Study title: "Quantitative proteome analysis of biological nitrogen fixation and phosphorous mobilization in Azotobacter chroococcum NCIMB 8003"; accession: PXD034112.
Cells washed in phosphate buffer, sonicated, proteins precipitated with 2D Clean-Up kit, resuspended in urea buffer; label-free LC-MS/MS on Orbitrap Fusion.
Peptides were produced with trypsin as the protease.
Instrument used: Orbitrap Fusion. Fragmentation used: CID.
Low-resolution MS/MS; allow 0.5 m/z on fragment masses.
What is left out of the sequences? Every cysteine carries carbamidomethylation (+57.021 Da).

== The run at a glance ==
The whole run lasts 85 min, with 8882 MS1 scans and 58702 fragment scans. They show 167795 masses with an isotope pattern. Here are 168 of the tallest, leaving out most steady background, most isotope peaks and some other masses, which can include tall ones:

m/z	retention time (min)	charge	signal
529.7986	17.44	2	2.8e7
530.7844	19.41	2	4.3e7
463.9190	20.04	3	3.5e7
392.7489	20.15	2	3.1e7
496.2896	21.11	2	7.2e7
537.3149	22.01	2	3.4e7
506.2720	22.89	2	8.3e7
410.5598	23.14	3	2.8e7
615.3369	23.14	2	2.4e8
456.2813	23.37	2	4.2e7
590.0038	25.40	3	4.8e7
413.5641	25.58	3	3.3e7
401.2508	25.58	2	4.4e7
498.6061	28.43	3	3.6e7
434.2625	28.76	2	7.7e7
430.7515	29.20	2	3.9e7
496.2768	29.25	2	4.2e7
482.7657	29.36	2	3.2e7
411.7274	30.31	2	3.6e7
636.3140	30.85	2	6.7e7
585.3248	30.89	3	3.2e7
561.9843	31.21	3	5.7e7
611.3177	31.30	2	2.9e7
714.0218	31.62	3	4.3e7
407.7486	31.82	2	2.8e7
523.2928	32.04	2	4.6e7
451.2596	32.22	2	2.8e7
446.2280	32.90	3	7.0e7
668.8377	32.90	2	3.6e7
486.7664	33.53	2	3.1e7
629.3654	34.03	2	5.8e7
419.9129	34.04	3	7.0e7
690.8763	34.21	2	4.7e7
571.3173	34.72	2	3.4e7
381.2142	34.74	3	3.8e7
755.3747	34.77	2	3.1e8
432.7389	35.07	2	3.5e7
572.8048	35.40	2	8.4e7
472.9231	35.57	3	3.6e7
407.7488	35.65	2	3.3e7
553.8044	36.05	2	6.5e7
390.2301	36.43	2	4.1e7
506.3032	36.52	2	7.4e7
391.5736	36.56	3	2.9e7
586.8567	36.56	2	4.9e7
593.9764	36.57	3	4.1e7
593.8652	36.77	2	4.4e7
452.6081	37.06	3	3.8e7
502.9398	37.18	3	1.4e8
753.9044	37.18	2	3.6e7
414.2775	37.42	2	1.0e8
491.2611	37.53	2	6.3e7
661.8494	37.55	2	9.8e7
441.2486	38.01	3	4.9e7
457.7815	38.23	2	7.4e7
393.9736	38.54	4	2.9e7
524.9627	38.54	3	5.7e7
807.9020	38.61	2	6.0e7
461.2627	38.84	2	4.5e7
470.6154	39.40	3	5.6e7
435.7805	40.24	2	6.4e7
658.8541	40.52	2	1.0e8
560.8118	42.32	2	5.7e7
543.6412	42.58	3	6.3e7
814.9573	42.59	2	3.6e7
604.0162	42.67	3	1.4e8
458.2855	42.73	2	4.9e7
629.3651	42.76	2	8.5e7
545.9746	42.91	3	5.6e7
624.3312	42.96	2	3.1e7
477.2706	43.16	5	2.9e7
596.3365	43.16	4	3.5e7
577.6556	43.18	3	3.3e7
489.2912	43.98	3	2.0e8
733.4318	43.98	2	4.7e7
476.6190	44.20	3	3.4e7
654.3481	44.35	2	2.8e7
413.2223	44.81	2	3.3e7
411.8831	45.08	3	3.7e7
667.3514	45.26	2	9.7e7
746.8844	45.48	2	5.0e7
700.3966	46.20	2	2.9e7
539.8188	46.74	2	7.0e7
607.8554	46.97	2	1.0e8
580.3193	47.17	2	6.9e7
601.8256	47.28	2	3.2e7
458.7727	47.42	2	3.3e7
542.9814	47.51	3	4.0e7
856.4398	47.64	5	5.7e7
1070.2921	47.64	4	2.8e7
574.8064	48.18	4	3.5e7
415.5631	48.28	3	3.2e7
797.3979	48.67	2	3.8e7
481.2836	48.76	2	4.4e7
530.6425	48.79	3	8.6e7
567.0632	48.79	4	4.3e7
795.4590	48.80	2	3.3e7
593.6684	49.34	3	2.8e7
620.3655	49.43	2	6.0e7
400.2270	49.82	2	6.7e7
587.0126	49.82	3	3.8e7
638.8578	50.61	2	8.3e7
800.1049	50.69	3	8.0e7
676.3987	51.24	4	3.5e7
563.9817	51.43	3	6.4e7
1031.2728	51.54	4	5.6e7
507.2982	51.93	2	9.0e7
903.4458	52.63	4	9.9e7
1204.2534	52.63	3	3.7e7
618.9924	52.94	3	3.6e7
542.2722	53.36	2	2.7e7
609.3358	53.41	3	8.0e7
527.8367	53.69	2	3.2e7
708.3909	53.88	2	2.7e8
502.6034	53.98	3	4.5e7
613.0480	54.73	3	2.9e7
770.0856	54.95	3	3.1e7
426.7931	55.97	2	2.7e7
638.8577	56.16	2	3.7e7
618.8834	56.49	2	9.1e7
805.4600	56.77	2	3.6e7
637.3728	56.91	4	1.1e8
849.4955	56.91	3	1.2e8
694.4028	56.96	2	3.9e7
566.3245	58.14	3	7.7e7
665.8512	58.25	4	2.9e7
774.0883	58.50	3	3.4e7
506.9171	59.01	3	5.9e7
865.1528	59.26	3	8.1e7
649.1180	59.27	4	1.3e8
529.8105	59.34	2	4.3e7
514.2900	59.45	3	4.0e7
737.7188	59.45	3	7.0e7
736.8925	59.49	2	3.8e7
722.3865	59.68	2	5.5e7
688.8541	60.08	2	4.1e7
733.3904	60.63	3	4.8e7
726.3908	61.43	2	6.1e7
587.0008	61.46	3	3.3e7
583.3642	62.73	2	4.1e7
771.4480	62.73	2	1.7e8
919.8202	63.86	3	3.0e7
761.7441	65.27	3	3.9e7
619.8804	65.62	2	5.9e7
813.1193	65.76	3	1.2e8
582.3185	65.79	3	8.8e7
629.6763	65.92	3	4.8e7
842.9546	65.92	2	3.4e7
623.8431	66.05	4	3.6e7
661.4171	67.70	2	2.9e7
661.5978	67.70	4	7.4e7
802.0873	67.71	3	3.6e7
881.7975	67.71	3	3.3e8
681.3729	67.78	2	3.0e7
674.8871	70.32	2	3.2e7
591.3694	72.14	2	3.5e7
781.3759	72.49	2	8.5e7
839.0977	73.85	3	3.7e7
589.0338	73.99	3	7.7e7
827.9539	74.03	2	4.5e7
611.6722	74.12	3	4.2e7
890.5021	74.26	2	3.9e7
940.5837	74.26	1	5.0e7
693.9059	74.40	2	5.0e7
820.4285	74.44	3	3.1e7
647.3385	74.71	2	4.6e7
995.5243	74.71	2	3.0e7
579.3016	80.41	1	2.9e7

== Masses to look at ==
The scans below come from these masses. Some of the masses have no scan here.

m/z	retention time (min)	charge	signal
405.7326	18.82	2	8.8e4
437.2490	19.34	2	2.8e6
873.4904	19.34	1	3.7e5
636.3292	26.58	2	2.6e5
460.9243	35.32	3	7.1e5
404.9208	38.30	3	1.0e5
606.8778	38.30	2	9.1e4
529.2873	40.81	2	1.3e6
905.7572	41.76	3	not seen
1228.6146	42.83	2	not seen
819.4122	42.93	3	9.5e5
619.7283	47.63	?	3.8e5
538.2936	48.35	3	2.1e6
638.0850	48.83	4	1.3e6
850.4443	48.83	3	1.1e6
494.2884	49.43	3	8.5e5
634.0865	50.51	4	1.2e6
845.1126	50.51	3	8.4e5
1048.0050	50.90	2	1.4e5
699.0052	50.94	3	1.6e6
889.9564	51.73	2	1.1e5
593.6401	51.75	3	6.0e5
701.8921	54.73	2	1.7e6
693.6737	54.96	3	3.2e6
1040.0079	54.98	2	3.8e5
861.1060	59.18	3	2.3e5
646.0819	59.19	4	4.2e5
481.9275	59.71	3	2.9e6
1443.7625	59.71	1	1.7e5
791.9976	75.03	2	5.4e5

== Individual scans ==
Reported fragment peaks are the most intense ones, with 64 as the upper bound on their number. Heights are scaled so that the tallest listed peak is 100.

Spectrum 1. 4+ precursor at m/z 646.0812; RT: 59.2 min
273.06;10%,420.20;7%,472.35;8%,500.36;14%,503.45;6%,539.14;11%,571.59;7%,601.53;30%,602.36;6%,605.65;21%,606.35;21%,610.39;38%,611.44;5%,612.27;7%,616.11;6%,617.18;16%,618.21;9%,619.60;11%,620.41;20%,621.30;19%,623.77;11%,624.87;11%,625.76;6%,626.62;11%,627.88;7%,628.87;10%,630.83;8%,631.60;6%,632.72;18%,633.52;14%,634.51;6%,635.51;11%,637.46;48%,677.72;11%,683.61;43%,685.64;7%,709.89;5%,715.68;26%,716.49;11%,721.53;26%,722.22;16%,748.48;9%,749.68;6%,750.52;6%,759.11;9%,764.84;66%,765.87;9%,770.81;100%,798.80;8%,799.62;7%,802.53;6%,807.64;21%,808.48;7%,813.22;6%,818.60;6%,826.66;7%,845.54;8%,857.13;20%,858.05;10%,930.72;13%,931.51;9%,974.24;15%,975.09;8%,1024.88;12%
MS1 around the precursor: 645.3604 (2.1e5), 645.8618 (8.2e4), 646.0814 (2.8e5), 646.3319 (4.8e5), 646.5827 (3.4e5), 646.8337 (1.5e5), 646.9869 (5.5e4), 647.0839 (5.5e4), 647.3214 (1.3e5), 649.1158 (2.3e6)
Ion assignments:
m/z 503.45: y4
m/z 685.64: y11 2+
m/z 807.64: y13 2+
m/z 857.13: y14 2+
m/z 930.72: y15 2+
m/z 974.24: y16 2+
m/z 1024.88: y17 2+
m/z 683.61: y17 3+
m/z 721.53: y18 3+
m/z 770.81: y19 3+
m/z 273.06: b3
m/z 420.20: b4
m/z 722.22: b7
m/z 617.18: b6-H2O or y10 2+
Ranking: {"SGQFNTSFVDEHPELLNYSIKR": 0.99}

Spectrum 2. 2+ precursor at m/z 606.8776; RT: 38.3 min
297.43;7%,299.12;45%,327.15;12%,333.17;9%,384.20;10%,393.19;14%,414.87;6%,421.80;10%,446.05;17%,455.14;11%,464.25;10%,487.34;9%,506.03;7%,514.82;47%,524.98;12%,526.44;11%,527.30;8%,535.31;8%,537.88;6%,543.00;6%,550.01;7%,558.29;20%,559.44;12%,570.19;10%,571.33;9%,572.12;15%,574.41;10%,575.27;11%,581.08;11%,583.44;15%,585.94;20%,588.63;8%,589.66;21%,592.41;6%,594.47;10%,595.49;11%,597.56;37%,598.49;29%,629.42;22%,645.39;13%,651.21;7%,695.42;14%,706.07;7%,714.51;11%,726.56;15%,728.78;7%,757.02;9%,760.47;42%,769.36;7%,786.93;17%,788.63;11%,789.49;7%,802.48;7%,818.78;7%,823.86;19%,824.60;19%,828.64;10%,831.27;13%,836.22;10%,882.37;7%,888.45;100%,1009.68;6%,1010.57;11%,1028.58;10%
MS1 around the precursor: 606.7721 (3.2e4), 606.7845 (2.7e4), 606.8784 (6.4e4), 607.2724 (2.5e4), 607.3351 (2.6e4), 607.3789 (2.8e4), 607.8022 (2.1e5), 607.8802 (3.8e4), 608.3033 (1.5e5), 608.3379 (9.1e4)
Ion assignments:
m/z 487.34: y5
m/z 558.29: y6
m/z 629.42: y7
m/z 828.64: y9
m/z 414.87: y9 2+
m/z 1028.58: y11
m/z 514.82: y11 2+
m/z 726.56: b8
m/z 1009.68: b11
m/z 299.12: y3-H2O
m/z 1010.57: y11-H2O
m/z 597.56: precursor-H2O 2+
Ranking: {"AIAEAKAAGLLGK": 0.95}

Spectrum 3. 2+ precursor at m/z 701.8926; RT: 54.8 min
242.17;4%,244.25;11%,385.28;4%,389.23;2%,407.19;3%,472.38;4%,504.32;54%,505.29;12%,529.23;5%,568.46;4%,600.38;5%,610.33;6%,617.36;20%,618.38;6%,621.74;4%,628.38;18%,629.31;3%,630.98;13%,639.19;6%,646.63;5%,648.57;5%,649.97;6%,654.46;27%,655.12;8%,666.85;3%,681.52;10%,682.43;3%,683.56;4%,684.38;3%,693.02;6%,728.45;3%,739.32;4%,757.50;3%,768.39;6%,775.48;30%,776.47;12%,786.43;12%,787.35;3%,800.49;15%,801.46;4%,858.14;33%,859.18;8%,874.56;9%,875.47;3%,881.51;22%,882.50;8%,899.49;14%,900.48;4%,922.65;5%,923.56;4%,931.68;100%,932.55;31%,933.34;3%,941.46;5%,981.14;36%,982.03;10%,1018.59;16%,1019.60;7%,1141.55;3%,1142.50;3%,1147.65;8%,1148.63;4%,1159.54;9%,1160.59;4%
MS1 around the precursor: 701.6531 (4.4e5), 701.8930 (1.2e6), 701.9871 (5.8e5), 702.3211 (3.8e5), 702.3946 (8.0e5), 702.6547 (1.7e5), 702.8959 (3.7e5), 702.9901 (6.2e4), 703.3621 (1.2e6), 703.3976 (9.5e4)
Ion assignments:
m/z 244.25: y2
m/z 407.19: y3
m/z 504.32: y4
m/z 617.36: y5
m/z 775.48: y7
m/z 874.56: y8
m/z 931.68: y9
m/z 1018.59: y10
m/z 1147.65: y11
m/z 630.98: y12 2+
m/z 385.28: b4
m/z 472.38: b5
m/z 529.23: b6
m/z 628.38: b7
m/z 786.43: b9
m/z 899.49: b10
m/z 1159.54: b12
m/z 389.23: y3-H2O
m/z 757.50: y7-H2O
m/z 610.33: b7-H2O
m/z 681.52: b8-H2O
m/z 768.39: b9-H2O
m/z 881.51: b10-H2O
m/z 1141.55: b12-H2O
m/z 693.02: precursor-H2O 2+
m/z 505.29: y4 isotope
m/z 618.38: y5 isotope
m/z 629.31: b7 isotope
m/z 682.43: b8-H2O isotope
m/z 776.47: y7 isotope
m/z 787.35: b9 isotope
m/z 875.47: y8 isotope
m/z 882.50: b10-H2O isotope
m/z 900.48: b10 isotope
m/z 932.55: y9 isotope
m/z 1019.60: y10 isotope
m/z 1142.50: b12-H2O isotope
m/z 1148.63: y11 isotope
m/z 1160.59: b12 isotope
Ranking: {"AAIESGVASLPYPK": 0.99}

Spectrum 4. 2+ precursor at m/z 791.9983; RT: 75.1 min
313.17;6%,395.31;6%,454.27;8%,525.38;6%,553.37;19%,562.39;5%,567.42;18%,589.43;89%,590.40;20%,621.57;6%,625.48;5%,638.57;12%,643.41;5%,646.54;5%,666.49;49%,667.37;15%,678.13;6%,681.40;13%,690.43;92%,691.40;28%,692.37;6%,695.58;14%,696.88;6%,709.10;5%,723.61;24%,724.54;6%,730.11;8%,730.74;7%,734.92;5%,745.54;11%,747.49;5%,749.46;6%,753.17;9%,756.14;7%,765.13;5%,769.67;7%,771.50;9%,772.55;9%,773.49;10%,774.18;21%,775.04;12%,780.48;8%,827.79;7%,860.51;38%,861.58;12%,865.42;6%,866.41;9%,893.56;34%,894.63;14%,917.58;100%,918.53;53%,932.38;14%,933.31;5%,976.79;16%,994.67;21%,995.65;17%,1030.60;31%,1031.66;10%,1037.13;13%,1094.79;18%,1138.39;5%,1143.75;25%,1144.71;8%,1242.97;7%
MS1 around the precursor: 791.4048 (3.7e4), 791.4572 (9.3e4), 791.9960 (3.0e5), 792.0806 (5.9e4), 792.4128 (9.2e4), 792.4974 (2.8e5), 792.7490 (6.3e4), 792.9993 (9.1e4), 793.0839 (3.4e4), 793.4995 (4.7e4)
Ion assignments:
m/z 589.43: y5
m/z 690.43: y6
m/z 860.51: y8
m/z 917.58: y9
m/z 1030.60: y10
m/z 1143.75: y11
m/z 553.37: b6
m/z 666.49: b7
m/z 723.61: b8
m/z 893.56: b10
m/z 994.67: b11
m/z 771.50: y7-H2O
m/z 313.17: a4
m/z 525.38: a6
m/z 638.57: a7
m/z 590.40: y5 isotope
m/z 667.37: b7 isotope
m/z 691.40: y6 isotope
m/z 724.54: b8 isotope
m/z 861.58: y8 isotope
m/z 894.63: b10 isotope
m/z 918.53: y9 isotope
m/z 1031.66: y10 isotope
m/z 1144.71: y11 isotope
Ranking: {"VAGLVLLGAVTPIFGR": 0.99}

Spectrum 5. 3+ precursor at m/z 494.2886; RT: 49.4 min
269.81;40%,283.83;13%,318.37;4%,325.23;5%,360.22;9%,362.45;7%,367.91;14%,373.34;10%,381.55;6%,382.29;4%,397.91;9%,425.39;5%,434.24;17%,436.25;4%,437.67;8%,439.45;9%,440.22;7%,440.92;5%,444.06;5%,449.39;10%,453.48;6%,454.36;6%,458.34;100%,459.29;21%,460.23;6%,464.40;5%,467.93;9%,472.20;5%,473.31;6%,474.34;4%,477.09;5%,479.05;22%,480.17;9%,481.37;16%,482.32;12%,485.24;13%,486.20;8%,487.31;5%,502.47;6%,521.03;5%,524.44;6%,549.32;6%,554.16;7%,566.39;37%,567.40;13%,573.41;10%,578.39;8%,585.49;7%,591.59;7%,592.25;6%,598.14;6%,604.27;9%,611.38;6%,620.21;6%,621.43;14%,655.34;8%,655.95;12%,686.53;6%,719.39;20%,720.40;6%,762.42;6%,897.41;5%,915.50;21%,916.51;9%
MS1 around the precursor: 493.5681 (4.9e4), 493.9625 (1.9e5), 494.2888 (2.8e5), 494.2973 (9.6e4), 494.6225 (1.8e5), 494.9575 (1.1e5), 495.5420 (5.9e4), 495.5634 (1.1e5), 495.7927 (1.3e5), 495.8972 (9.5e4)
Ion assignments:
m/z 434.24: y3
m/z 719.39: y6
m/z 360.22: y6 2+
m/z 915.50: y8
m/z 458.34: y8 2+
m/z 566.39: b5
m/z 283.83: b5 2+
m/z 762.42: b7
m/z 439.45: b8 2+
m/z 467.93: b9 2+
m/z 524.44: b10 2+
m/z 449.39: y8-H2O 2+
m/z 436.25: b4-NH3
m/z 549.32: b5-NH3
m/z 604.27: y5 or b11 2+
m/z 567.40: b5 isotope
m/z 720.40: y6 isotope
m/z 916.51: y8 isotope
Ranking: {"IKNPIPVDGICVR": 0.99}

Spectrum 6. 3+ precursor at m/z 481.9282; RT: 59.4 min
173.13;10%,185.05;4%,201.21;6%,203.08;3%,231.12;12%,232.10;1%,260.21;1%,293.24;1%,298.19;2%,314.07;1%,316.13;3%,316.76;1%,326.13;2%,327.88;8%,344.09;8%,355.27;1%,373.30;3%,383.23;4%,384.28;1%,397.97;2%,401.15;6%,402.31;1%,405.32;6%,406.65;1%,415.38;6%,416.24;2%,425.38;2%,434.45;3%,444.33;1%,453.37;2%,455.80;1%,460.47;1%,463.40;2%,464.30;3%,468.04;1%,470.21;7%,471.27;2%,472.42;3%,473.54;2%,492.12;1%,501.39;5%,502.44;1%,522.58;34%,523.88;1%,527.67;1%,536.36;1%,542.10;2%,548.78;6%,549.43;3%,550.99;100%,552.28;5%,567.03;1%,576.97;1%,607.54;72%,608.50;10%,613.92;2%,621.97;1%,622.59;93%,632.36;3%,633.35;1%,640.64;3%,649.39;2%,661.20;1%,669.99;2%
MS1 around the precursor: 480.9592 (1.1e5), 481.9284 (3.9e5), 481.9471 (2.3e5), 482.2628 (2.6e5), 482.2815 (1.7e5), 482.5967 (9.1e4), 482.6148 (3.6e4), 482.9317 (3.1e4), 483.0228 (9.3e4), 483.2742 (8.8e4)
Ion assignments:
m/z 373.30: y3
m/z 501.39: y4
m/z 632.36: y5
m/z 522.58: y9 2+
m/z 550.99: y10 2+
m/z 607.54: y11 2+
m/z 231.12: b2
m/z 344.09: b3
m/z 401.15: b4
m/z 383.23: b4-H2O
m/z 203.08: a2
m/z 316.13: a3
m/z 384.28: b4-H2O isotope
m/z 402.31: b4 isotope
m/z 502.44: y4 isotope
m/z 633.35: y5 isotope
Ranking: {"DDLGPDKAMQLLK": 0.99}

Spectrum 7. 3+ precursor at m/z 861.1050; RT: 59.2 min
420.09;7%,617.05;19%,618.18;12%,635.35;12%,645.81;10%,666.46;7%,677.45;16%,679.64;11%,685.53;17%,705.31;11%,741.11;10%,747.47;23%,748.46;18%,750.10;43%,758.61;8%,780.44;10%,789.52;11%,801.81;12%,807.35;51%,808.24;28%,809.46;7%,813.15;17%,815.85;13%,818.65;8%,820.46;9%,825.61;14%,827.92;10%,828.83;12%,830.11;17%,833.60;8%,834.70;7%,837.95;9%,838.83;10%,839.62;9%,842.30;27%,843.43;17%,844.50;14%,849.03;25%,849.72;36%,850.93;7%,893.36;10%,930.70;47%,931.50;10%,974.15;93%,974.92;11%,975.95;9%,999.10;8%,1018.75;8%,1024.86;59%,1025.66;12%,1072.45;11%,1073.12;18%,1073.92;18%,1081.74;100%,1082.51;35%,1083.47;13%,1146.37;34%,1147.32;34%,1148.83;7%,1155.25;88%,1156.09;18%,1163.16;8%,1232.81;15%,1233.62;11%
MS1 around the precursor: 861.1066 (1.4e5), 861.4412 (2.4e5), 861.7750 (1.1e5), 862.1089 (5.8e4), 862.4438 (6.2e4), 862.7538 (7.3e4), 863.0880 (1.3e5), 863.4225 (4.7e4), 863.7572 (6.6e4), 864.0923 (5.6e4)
Same neutral mass as scan 1, in a different charge state and at about the same time. Recurring here: that scan's b4, y11 2+, y13 2+, y15 2+, y16 2+ and y17 2+.
Ion assignments:
m/z 666.46: y5
m/z 780.44: y6
m/z 893.36: y7
m/z 1232.81: y10
m/z 685.53: y11 2+
m/z 750.10: y12 2+
m/z 807.35: y13 2+
m/z 930.70: y15 2+
m/z 974.15: y16 2+
m/z 1024.86: y17 2+
m/z 1081.74: y18 2+
m/z 1155.25: y19 2+
m/z 420.09: b4
m/z 635.35: b6
m/z 705.31: b7-NH3
m/z 1233.62: y10 isotope
Ranking: {"SGQFNTSFVDEHPELLNYSIKR": 0.99}

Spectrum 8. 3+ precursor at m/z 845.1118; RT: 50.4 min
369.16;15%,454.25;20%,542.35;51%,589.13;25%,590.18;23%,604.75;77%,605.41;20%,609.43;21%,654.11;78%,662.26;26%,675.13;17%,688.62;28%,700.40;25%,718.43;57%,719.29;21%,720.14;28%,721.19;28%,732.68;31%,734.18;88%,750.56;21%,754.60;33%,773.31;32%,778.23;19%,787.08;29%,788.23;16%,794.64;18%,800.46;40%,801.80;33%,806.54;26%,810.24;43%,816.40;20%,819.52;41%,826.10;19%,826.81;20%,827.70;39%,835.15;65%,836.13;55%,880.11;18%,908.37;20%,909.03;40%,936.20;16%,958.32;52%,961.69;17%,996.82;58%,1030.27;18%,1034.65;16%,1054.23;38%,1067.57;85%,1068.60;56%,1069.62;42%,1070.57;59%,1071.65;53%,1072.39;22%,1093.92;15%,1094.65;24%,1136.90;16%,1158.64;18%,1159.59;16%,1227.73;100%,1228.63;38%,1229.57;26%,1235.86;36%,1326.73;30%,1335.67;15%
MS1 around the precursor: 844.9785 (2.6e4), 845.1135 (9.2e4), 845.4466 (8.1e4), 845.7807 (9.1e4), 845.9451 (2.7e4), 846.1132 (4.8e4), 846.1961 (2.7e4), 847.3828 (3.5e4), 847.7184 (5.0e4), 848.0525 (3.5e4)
Ion assignments:
m/z 542.35: y6
m/z 1067.57: y11
m/z 1227.73: y12
m/z 1326.73: y13
m/z 732.68: y14 2+
m/z 908.37: y18 2+
m/z 958.32: y19 2+
m/z 801.80: y25 3+
m/z 718.43: b8
m/z 1070.57: b12
m/z 604.75: b13 2+
m/z 654.11: b14 2+
m/z 734.18: b15 2+
m/z 996.82: b20 2+
m/z 700.40: b8-H2O
m/z 719.29: b8 isotope
m/z 1068.60: y11 isotope
m/z 1228.63: y12 isotope
Ranking: {"MSGASGKVPAAIHVCPEAIDGGPLAK": 0.90}

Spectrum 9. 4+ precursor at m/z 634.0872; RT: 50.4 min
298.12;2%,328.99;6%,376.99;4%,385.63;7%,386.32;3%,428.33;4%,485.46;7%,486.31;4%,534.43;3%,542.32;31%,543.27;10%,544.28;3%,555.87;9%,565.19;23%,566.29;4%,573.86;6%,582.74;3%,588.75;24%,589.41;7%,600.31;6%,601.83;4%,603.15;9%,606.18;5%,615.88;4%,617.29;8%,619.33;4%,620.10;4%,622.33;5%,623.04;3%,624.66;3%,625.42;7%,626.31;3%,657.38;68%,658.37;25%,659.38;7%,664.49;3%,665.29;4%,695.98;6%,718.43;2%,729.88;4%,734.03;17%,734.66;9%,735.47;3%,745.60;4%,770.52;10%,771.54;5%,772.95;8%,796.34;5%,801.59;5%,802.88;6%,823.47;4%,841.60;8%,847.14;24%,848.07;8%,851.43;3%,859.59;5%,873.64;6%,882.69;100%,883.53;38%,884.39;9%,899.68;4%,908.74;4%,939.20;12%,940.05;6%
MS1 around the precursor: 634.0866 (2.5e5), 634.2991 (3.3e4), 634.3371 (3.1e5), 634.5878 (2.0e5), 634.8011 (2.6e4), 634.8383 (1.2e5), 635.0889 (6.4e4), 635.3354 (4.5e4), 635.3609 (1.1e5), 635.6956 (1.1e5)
The same neutral mass as scan 8, in a different charge state and at about the same time. Recurring here: scan 8's b8, b15 2+ and y6.
Ion assignments:
m/z 428.33: y4
m/z 485.46: y5
m/z 542.32: y6
m/z 657.38: y7
m/z 770.52: y8
m/z 841.60: y9
m/z 619.33: b7
m/z 718.43: b8
m/z 734.03: b15 2+
m/z 847.14: b17 2+
m/z 565.19: b17 3+
m/z 882.69: b18 2+
m/z 588.75: b18 3+
m/z 939.20: b19 2+
m/z 543.27: y6 isotope
m/z 658.37: y7 isotope
m/z 771.54: y8 isotope
Ranking: {"MSGASGKVPAAIHVCPEAIDGGPLAK": 0.99}

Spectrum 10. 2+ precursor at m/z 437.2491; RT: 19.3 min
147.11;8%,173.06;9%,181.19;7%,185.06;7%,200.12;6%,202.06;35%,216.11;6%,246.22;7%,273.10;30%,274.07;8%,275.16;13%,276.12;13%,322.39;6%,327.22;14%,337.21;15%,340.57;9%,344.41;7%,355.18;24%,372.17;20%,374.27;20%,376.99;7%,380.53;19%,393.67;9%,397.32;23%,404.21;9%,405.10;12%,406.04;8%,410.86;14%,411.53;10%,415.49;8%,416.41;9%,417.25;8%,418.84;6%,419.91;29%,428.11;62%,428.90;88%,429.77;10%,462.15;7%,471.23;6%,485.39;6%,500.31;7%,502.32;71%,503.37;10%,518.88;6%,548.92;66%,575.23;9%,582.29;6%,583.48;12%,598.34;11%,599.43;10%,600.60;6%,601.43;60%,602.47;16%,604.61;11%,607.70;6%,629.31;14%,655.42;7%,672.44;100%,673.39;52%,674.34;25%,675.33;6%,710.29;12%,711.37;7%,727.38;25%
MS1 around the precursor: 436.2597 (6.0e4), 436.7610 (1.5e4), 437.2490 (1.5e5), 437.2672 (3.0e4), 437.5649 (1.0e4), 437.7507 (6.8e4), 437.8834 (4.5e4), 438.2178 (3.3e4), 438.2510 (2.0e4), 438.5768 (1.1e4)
Ion assignments:
m/z 147.11: y1
m/z 275.16: y2
m/z 374.27: y3
m/z 502.32: y4
m/z 601.43: y5
m/z 672.44: y6
m/z 202.06: b2
m/z 273.10: b3
m/z 372.17: b4
m/z 500.31: b5
m/z 727.38: b7
m/z 655.42: y6-NH3
m/z 185.06: b2-NH3
m/z 355.18: b4-NH3
m/z 582.29: b6-NH3
m/z 710.29: b7-NH3
m/z 428.11: precursor-H2O 2+
m/z 503.37: y4 isotope
m/z 602.47: y5 isotope
m/z 673.39: y6 isotope
m/z 711.37: b7-NH3 isotope
Ranking: {"SNAVQVQK": 0.99}

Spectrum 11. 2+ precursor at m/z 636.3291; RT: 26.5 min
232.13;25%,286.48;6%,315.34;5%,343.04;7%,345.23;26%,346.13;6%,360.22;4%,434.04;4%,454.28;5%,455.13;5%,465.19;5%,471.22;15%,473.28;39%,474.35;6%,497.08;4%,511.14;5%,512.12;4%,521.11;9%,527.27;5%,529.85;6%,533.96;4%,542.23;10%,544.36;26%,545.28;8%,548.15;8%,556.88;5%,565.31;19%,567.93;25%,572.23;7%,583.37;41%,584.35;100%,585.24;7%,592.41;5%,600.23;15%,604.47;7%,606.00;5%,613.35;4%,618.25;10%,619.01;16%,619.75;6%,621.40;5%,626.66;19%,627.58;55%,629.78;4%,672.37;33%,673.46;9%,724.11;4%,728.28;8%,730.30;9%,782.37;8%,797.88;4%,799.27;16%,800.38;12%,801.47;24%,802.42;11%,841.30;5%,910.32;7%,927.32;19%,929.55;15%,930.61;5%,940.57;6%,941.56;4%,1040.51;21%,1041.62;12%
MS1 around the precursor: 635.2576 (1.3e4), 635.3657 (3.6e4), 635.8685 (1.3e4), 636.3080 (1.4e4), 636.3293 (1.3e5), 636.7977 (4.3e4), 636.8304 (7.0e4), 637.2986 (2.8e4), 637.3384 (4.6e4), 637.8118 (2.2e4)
Ion assignments:
m/z 232.13: y2
m/z 345.23: y3
m/z 473.28: y4
m/z 544.36: y5
m/z 672.37: y6
m/z 801.47: y7
m/z 929.55: y8
m/z 465.19: y8 2+
m/z 529.85: y9 2+
m/z 565.31: y10 2+
m/z 343.04: b4
m/z 471.22: b5
m/z 600.23: b6
m/z 728.28: b7
m/z 799.27: b8
m/z 927.32: b9
m/z 1040.51: b10
m/z 527.27: y5-NH3
m/z 454.28: b5-NH3
m/z 782.37: b8-NH3
m/z 910.32: b9-NH3
m/z 572.23: a6
m/z 627.58: precursor-H2O 2+
m/z 474.35: y4 isotope
m/z 545.28: y5 isotope
m/z 673.46: y6 isotope
m/z 802.42: y7 isotope
m/z 930.61: y8 isotope
m/z 1041.62: b10 isotope
Ranking: {"AAAEQEQAQLGR": 0.99}

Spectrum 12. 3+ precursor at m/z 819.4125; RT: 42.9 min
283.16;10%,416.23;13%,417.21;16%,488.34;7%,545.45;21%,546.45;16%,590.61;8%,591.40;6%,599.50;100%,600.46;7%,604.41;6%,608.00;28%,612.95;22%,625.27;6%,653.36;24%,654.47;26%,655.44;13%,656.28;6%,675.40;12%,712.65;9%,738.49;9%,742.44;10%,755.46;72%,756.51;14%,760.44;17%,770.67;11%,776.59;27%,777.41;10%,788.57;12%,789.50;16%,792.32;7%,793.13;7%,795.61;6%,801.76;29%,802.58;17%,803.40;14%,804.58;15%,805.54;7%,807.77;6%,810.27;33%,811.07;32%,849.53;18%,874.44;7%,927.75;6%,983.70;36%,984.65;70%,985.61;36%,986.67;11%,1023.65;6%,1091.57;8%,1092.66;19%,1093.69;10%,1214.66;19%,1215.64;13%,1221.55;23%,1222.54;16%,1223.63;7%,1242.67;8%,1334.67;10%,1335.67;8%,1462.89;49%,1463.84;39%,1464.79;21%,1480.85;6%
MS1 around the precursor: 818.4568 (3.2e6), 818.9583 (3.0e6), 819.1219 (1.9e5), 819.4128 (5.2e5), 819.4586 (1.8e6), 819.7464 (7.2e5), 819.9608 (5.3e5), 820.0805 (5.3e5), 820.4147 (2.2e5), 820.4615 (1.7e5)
Ion assignments:
m/z 604.41: y6
m/z 675.40: y7
m/z 874.44: y9
m/z 488.34: y10 2+
m/z 1214.66: y13
m/z 608.00: y13 2+
m/z 760.44: b8
m/z 416.23: b9 2+
m/z 1242.67: b14
m/z 984.65: b22 2+
m/z 804.58: y18-H2O 2+
m/z 742.44: b8-H2O
m/z 612.95: b14-H2O 2+
m/z 1215.64: y13 isotope
Ranking: {"ESASSQAVAPAATAPAATAQADEAAAK": 0.90}

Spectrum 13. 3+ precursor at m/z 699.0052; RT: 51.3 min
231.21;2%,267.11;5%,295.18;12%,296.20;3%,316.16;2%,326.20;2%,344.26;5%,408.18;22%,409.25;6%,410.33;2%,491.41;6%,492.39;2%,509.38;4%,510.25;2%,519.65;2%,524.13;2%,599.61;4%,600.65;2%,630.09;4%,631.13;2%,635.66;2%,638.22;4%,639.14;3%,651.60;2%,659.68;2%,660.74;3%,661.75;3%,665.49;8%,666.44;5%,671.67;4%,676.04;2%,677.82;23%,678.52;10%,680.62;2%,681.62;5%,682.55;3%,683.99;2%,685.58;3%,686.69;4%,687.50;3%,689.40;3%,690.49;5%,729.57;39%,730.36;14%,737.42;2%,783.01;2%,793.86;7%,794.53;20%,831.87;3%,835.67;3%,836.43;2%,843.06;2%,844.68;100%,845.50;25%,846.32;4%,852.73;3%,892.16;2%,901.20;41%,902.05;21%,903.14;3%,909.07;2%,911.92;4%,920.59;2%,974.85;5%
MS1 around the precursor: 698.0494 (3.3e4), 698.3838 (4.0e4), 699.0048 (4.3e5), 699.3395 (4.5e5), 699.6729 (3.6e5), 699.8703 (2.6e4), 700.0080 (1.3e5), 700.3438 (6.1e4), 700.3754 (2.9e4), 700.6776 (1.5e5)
Ion assignments:
m/z 630.09: y10 2+
m/z 665.49: y11 2+
m/z 729.57: y13 2+
m/z 844.68: y15 2+
m/z 901.20: y16 2+
m/z 295.18: b2
m/z 408.18: b3
m/z 509.38: b4
m/z 638.22: b5
m/z 267.11: a2
m/z 409.25: b3 isotope
m/z 510.25: b4 isotope
Ranking: {"M(+15.99)FITEGAANYPSMTAYRR": 0.99}

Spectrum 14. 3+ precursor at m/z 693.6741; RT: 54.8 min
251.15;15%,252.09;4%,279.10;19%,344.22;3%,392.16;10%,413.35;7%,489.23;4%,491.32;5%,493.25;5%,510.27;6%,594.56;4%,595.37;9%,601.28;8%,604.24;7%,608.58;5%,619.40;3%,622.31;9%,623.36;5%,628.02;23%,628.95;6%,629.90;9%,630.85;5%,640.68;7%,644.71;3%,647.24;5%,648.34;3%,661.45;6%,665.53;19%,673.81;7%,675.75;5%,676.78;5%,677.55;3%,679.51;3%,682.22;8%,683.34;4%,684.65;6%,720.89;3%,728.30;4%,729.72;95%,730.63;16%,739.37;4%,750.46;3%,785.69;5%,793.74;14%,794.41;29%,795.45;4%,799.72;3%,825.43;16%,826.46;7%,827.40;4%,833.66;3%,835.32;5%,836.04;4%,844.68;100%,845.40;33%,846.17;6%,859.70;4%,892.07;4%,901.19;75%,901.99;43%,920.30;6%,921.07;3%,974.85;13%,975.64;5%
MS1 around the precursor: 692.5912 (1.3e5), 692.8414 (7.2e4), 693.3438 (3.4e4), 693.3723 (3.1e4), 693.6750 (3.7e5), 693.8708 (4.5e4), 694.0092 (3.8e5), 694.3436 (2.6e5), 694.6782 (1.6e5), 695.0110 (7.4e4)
Compared with scan 13, the neutral mass is about 15.99 Da lighter. The peaks in common include scan 13's y10 2+, y11 2+, y13 2+, y15 2+ and y16 2+. Moved by the same mass: that scan's b2 to 279.10, b3 to 392.16, b4 to 493.25, b5 to 622.31.
Ion assignments:
m/z 629.90: y10 2+
m/z 665.53: y11 2+
m/z 729.72: y13 2+
m/z 844.68: y15 2+
m/z 901.19: y16 2+
m/z 601.28: y16 3+
m/z 974.85: y17 2+
m/z 279.10: b2
m/z 392.16: b3
m/z 493.25: b4
m/z 622.31: b5
m/z 750.46: b7
m/z 604.24: b5-H2O
m/z 251.15: a2
m/z 793.74: y14 2+ or b15 2+
Ranking: {"MFITEGAANYPSMTAYRR": 0.99}

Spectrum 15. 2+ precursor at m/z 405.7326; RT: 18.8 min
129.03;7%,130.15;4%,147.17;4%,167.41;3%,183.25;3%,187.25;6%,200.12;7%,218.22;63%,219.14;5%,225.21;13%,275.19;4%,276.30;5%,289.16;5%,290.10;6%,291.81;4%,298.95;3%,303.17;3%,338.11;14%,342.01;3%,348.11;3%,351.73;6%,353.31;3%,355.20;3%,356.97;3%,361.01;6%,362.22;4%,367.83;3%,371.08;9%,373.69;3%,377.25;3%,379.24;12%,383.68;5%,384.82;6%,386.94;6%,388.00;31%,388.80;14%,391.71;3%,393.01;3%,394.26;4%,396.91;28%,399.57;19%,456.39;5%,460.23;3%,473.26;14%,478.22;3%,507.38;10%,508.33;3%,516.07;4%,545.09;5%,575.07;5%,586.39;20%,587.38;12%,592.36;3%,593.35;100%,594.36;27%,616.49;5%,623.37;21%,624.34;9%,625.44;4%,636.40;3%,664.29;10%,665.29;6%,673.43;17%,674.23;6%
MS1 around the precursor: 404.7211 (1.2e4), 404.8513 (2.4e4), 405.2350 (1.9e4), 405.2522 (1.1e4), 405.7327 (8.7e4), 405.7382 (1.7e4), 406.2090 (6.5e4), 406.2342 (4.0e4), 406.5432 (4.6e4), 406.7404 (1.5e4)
Ion assignments:
m/z 147.17: y1
m/z 218.22: y2
m/z 616.49: y6
m/z 673.43: y7
m/z 379.24: b4
m/z 478.22: b5
m/z 593.35: b6
m/z 664.29: b7
m/z 460.23: b5-H2O
m/z 396.91: precursor-H2O 2+
m/z 594.36: b6 isotope
m/z 665.29: b7 isotope
m/z 674.23: y7 isotope
Ranking: {"HGALVDAK": 0.99}

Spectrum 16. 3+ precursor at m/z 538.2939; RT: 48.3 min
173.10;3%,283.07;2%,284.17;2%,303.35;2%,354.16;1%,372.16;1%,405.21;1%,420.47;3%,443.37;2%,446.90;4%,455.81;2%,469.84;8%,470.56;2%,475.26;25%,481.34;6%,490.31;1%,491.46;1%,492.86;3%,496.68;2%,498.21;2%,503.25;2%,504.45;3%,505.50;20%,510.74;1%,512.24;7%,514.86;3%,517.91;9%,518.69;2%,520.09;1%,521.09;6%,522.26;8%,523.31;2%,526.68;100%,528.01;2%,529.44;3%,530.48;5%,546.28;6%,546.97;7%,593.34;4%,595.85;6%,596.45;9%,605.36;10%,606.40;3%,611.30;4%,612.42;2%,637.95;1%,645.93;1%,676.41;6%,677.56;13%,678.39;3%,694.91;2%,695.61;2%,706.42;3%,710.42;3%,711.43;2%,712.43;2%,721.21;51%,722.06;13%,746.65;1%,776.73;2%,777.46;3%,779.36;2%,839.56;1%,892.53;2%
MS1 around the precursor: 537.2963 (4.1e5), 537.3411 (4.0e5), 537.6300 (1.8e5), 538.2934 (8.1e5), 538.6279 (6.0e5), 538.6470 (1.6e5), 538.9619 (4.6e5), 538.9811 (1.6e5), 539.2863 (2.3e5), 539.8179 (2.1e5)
Ion assignments:
m/z 611.30: y5
m/z 710.42: y6
m/z 546.28: y10 2+
m/z 595.85: y11 2+
m/z 677.56: y12 2+
m/z 721.21: y13 2+
m/z 173.10: b2
m/z 522.26: b5
m/z 676.41: b7
m/z 530.48: b11 2+
m/z 593.34: y5-H2O
m/z 475.26: y13-H2O 3+ or y13-NH3 3+
m/z 523.31: b5 isotope
m/z 612.42: y5 isotope
Ranking: {"ATSYVPGNIVGIEHR": 0.98}

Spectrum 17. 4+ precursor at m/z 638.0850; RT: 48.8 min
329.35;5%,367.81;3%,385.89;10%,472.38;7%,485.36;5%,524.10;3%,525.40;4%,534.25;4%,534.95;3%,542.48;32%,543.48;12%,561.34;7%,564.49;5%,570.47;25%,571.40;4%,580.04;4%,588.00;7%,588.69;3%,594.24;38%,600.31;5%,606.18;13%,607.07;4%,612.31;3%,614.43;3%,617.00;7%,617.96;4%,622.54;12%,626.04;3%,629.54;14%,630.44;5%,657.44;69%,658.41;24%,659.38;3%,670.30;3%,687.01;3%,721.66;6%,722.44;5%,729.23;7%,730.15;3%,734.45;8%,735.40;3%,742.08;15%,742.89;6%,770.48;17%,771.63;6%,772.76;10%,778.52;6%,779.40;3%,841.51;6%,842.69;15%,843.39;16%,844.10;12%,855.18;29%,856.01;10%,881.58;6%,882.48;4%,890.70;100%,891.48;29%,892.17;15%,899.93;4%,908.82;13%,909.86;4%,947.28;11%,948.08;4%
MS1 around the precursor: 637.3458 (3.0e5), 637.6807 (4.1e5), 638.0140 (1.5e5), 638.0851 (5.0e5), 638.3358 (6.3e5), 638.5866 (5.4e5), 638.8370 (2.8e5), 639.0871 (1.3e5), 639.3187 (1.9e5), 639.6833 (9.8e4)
Compared with scan 9, this peptide measures about 15.99 Da heavier. Shared peaks include scan 9's y5, y6, y7, y8 and y9. Shifted by that mass, divided by the ion's charge: that scan's b8 to 734.45, b15 2+ to 742.08, b17 2+ to 855.18, b17 3+ to 570.47, b18 2+ to 890.70.
Ion assignments:
m/z 485.36: y5
m/z 542.48: y6
m/z 657.44: y7
m/z 770.48: y8
m/z 385.89: y8 2+
m/z 841.51: y9
m/z 908.82: y18 2+
m/z 606.18: y18 3+
m/z 734.45: b8
m/z 742.08: b15 2+
m/z 855.18: b17 2+
m/z 570.47: b17 3+
m/z 890.70: b18 2+
m/z 594.24: b18 3+
m/z 947.28: b19 2+
m/z 543.48: y6 isotope
m/z 658.41: y7 isotope
m/z 735.40: b8 isotope
m/z 771.63: y8 isotope
Ranking: {"M(+15.99)SGASGKVPAAIHVCPEAIDGGPLAK": 0.99}

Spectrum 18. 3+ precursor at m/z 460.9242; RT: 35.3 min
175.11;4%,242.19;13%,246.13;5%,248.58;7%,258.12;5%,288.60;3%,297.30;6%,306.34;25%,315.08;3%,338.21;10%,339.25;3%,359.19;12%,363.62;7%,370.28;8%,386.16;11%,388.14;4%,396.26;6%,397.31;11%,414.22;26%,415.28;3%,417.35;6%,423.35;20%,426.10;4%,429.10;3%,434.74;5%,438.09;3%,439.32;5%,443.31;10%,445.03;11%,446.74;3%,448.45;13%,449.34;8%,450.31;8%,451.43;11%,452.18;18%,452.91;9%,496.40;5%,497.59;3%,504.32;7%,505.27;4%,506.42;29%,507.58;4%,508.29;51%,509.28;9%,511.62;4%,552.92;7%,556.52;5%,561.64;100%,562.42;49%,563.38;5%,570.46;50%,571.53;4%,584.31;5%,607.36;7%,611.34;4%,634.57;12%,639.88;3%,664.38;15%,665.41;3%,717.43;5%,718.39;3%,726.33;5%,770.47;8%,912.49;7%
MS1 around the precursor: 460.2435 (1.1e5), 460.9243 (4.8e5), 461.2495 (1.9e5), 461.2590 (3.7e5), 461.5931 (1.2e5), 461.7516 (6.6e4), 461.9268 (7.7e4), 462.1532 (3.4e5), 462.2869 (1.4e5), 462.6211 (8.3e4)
Ion assignments:
m/z 175.11: y1
m/z 246.13: y2
m/z 359.19: y3
m/z 496.40: y4
m/z 611.34: y5
m/z 306.34: y5 2+
m/z 726.33: y6
m/z 912.49: y7
m/z 506.42: y8 2+
m/z 338.21: y8 3+
m/z 570.46: y9 2+
m/z 634.57: y10 2+
m/z 423.35: y10 3+
m/z 242.19: b2
m/z 370.28: b3
m/z 770.47: b6
m/z 386.16: b6 2+
m/z 443.31: b7 2+
m/z 451.43: b4-H2O
m/z 452.18: b4-NH3
m/z 561.64: y9-H2O 2+ or y9-NH3 2+
Ranking: {"LKQVWDDHLAR": 0.99}

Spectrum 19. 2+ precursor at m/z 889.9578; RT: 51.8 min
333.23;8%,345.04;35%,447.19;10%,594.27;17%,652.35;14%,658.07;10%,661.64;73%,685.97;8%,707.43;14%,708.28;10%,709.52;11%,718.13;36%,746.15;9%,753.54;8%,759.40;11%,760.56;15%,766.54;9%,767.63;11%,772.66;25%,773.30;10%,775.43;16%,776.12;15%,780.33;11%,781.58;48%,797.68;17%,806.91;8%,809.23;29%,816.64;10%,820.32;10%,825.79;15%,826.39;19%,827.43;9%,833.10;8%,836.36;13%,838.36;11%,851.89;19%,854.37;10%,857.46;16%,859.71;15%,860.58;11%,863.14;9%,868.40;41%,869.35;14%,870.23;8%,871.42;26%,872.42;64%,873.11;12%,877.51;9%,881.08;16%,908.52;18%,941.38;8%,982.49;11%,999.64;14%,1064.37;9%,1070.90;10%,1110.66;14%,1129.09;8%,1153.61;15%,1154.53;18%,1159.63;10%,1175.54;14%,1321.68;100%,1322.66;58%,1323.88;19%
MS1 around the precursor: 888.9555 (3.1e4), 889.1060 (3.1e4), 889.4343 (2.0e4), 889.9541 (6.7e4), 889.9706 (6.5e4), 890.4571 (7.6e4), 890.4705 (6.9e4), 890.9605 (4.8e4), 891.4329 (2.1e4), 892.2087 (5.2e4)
Ion assignments:
m/z 333.23: y3
m/z 447.19: y4
m/z 594.27: y5
m/z 780.33: y6
m/z 908.52: y7
m/z 871.42: b8
m/z 999.64: b9
m/z 781.58: b13 2+
m/z 854.37: b8-NH3
m/z 982.49: b9-NH3
m/z 881.08: precursor-H2O 2+
Ranking: {"(+42.01)-ATRETGNVKWFNDAK": 0.90}

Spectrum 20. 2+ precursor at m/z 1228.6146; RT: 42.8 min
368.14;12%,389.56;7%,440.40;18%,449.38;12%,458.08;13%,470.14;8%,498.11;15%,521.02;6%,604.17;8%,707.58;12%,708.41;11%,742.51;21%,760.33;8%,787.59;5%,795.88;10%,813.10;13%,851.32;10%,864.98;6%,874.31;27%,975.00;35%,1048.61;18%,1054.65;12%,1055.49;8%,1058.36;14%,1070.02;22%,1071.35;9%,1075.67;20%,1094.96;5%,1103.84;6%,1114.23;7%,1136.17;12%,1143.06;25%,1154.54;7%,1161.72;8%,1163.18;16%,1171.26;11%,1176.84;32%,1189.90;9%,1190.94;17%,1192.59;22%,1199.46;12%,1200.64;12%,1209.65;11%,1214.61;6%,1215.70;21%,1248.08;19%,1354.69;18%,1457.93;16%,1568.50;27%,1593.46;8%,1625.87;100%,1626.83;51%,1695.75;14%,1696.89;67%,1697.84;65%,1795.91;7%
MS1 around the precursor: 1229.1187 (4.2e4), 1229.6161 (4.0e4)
The same neutral mass as scan 12, in a different charge state and at about the same time. The peaks in common include that scan's b8, y6 and y9.
Ion assignments:
m/z 604.17: y6
m/z 874.31: y9
m/z 1457.93: y16
m/z 1625.87: y18
m/z 1696.89: y19
m/z 1795.91: y20
m/z 760.33: b8
m/z 1154.54: b13-NH3
m/z 1626.83: y18 isotope
m/z 1697.84: y19 isotope
Ranking: {"ESASSQAVAPAATAPAATAQADEAAAK": 0.90}

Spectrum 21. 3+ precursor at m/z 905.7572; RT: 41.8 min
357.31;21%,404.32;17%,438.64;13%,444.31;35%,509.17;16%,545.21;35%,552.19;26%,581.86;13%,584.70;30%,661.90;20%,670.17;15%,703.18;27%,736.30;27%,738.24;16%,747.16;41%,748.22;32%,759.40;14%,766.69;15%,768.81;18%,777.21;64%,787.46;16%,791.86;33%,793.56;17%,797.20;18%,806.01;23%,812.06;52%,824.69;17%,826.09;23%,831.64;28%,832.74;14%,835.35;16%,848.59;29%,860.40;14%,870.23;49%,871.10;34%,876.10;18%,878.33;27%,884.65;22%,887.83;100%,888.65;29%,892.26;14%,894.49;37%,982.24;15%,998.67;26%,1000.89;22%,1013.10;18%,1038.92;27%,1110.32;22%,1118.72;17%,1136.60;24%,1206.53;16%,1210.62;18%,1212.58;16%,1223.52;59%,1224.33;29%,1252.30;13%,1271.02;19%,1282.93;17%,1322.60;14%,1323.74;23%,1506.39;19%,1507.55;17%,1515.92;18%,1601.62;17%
Ion assignments: -
Ranking: none found

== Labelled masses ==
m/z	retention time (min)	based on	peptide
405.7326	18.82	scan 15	HGALVDAK
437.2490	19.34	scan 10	SNAVQVQK
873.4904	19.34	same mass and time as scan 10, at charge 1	SNAVQVQK
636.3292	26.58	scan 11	AAAEQEQAQLGR
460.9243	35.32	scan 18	LKQVWDDHLAR
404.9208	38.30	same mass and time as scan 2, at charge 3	AIAEAKAAGLLGK
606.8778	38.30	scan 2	AIAEAKAAGLLGK
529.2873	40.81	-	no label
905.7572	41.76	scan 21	no label
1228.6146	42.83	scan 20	ESASSQAVAPAATAPAATAQADEAAAK
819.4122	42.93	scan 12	ESASSQAVAPAATAPAATAQADEAAAK
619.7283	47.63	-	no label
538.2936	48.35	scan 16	ATSYVPGNIVGIEHR
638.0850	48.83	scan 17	M(+15.99)SGASGKVPAAIHVCPEAIDGGPLAK
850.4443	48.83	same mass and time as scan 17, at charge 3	M(+15.99)SGASGKVPAAIHVCPEAIDGGPLAK
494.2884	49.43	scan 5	IKNPIPVDGICVR
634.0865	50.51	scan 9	MSGASGKVPAAIHVCPEAIDGGPLAK
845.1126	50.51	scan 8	MSGASGKVPAAIHVCPEAIDGGPLAK
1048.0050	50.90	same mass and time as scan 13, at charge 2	M(+15.99)FITEGAANYPSMTAYRR
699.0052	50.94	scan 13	M(+15.99)FITEGAANYPSMTAYRR
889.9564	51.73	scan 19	(+42.01)-ATRETGNVKWFNDAK
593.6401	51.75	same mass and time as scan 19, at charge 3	(+42.01)-ATRETGNVKWFNDAK
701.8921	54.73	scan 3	AAIESGVASLPYPK
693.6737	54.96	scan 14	MFITEGAANYPSMTAYRR
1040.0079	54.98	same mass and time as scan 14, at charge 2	MFITEGAANYPSMTAYRR
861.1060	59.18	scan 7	SGQFNTSFVDEHPELLNYSIKR
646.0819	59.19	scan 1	SGQFNTSFVDEHPELLNYSIKR
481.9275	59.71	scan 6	DDLGPDKAMQLLK
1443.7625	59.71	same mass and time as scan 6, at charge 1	DDLGPDKAMQLLK
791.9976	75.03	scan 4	VAGLVLLGAVTPIFGR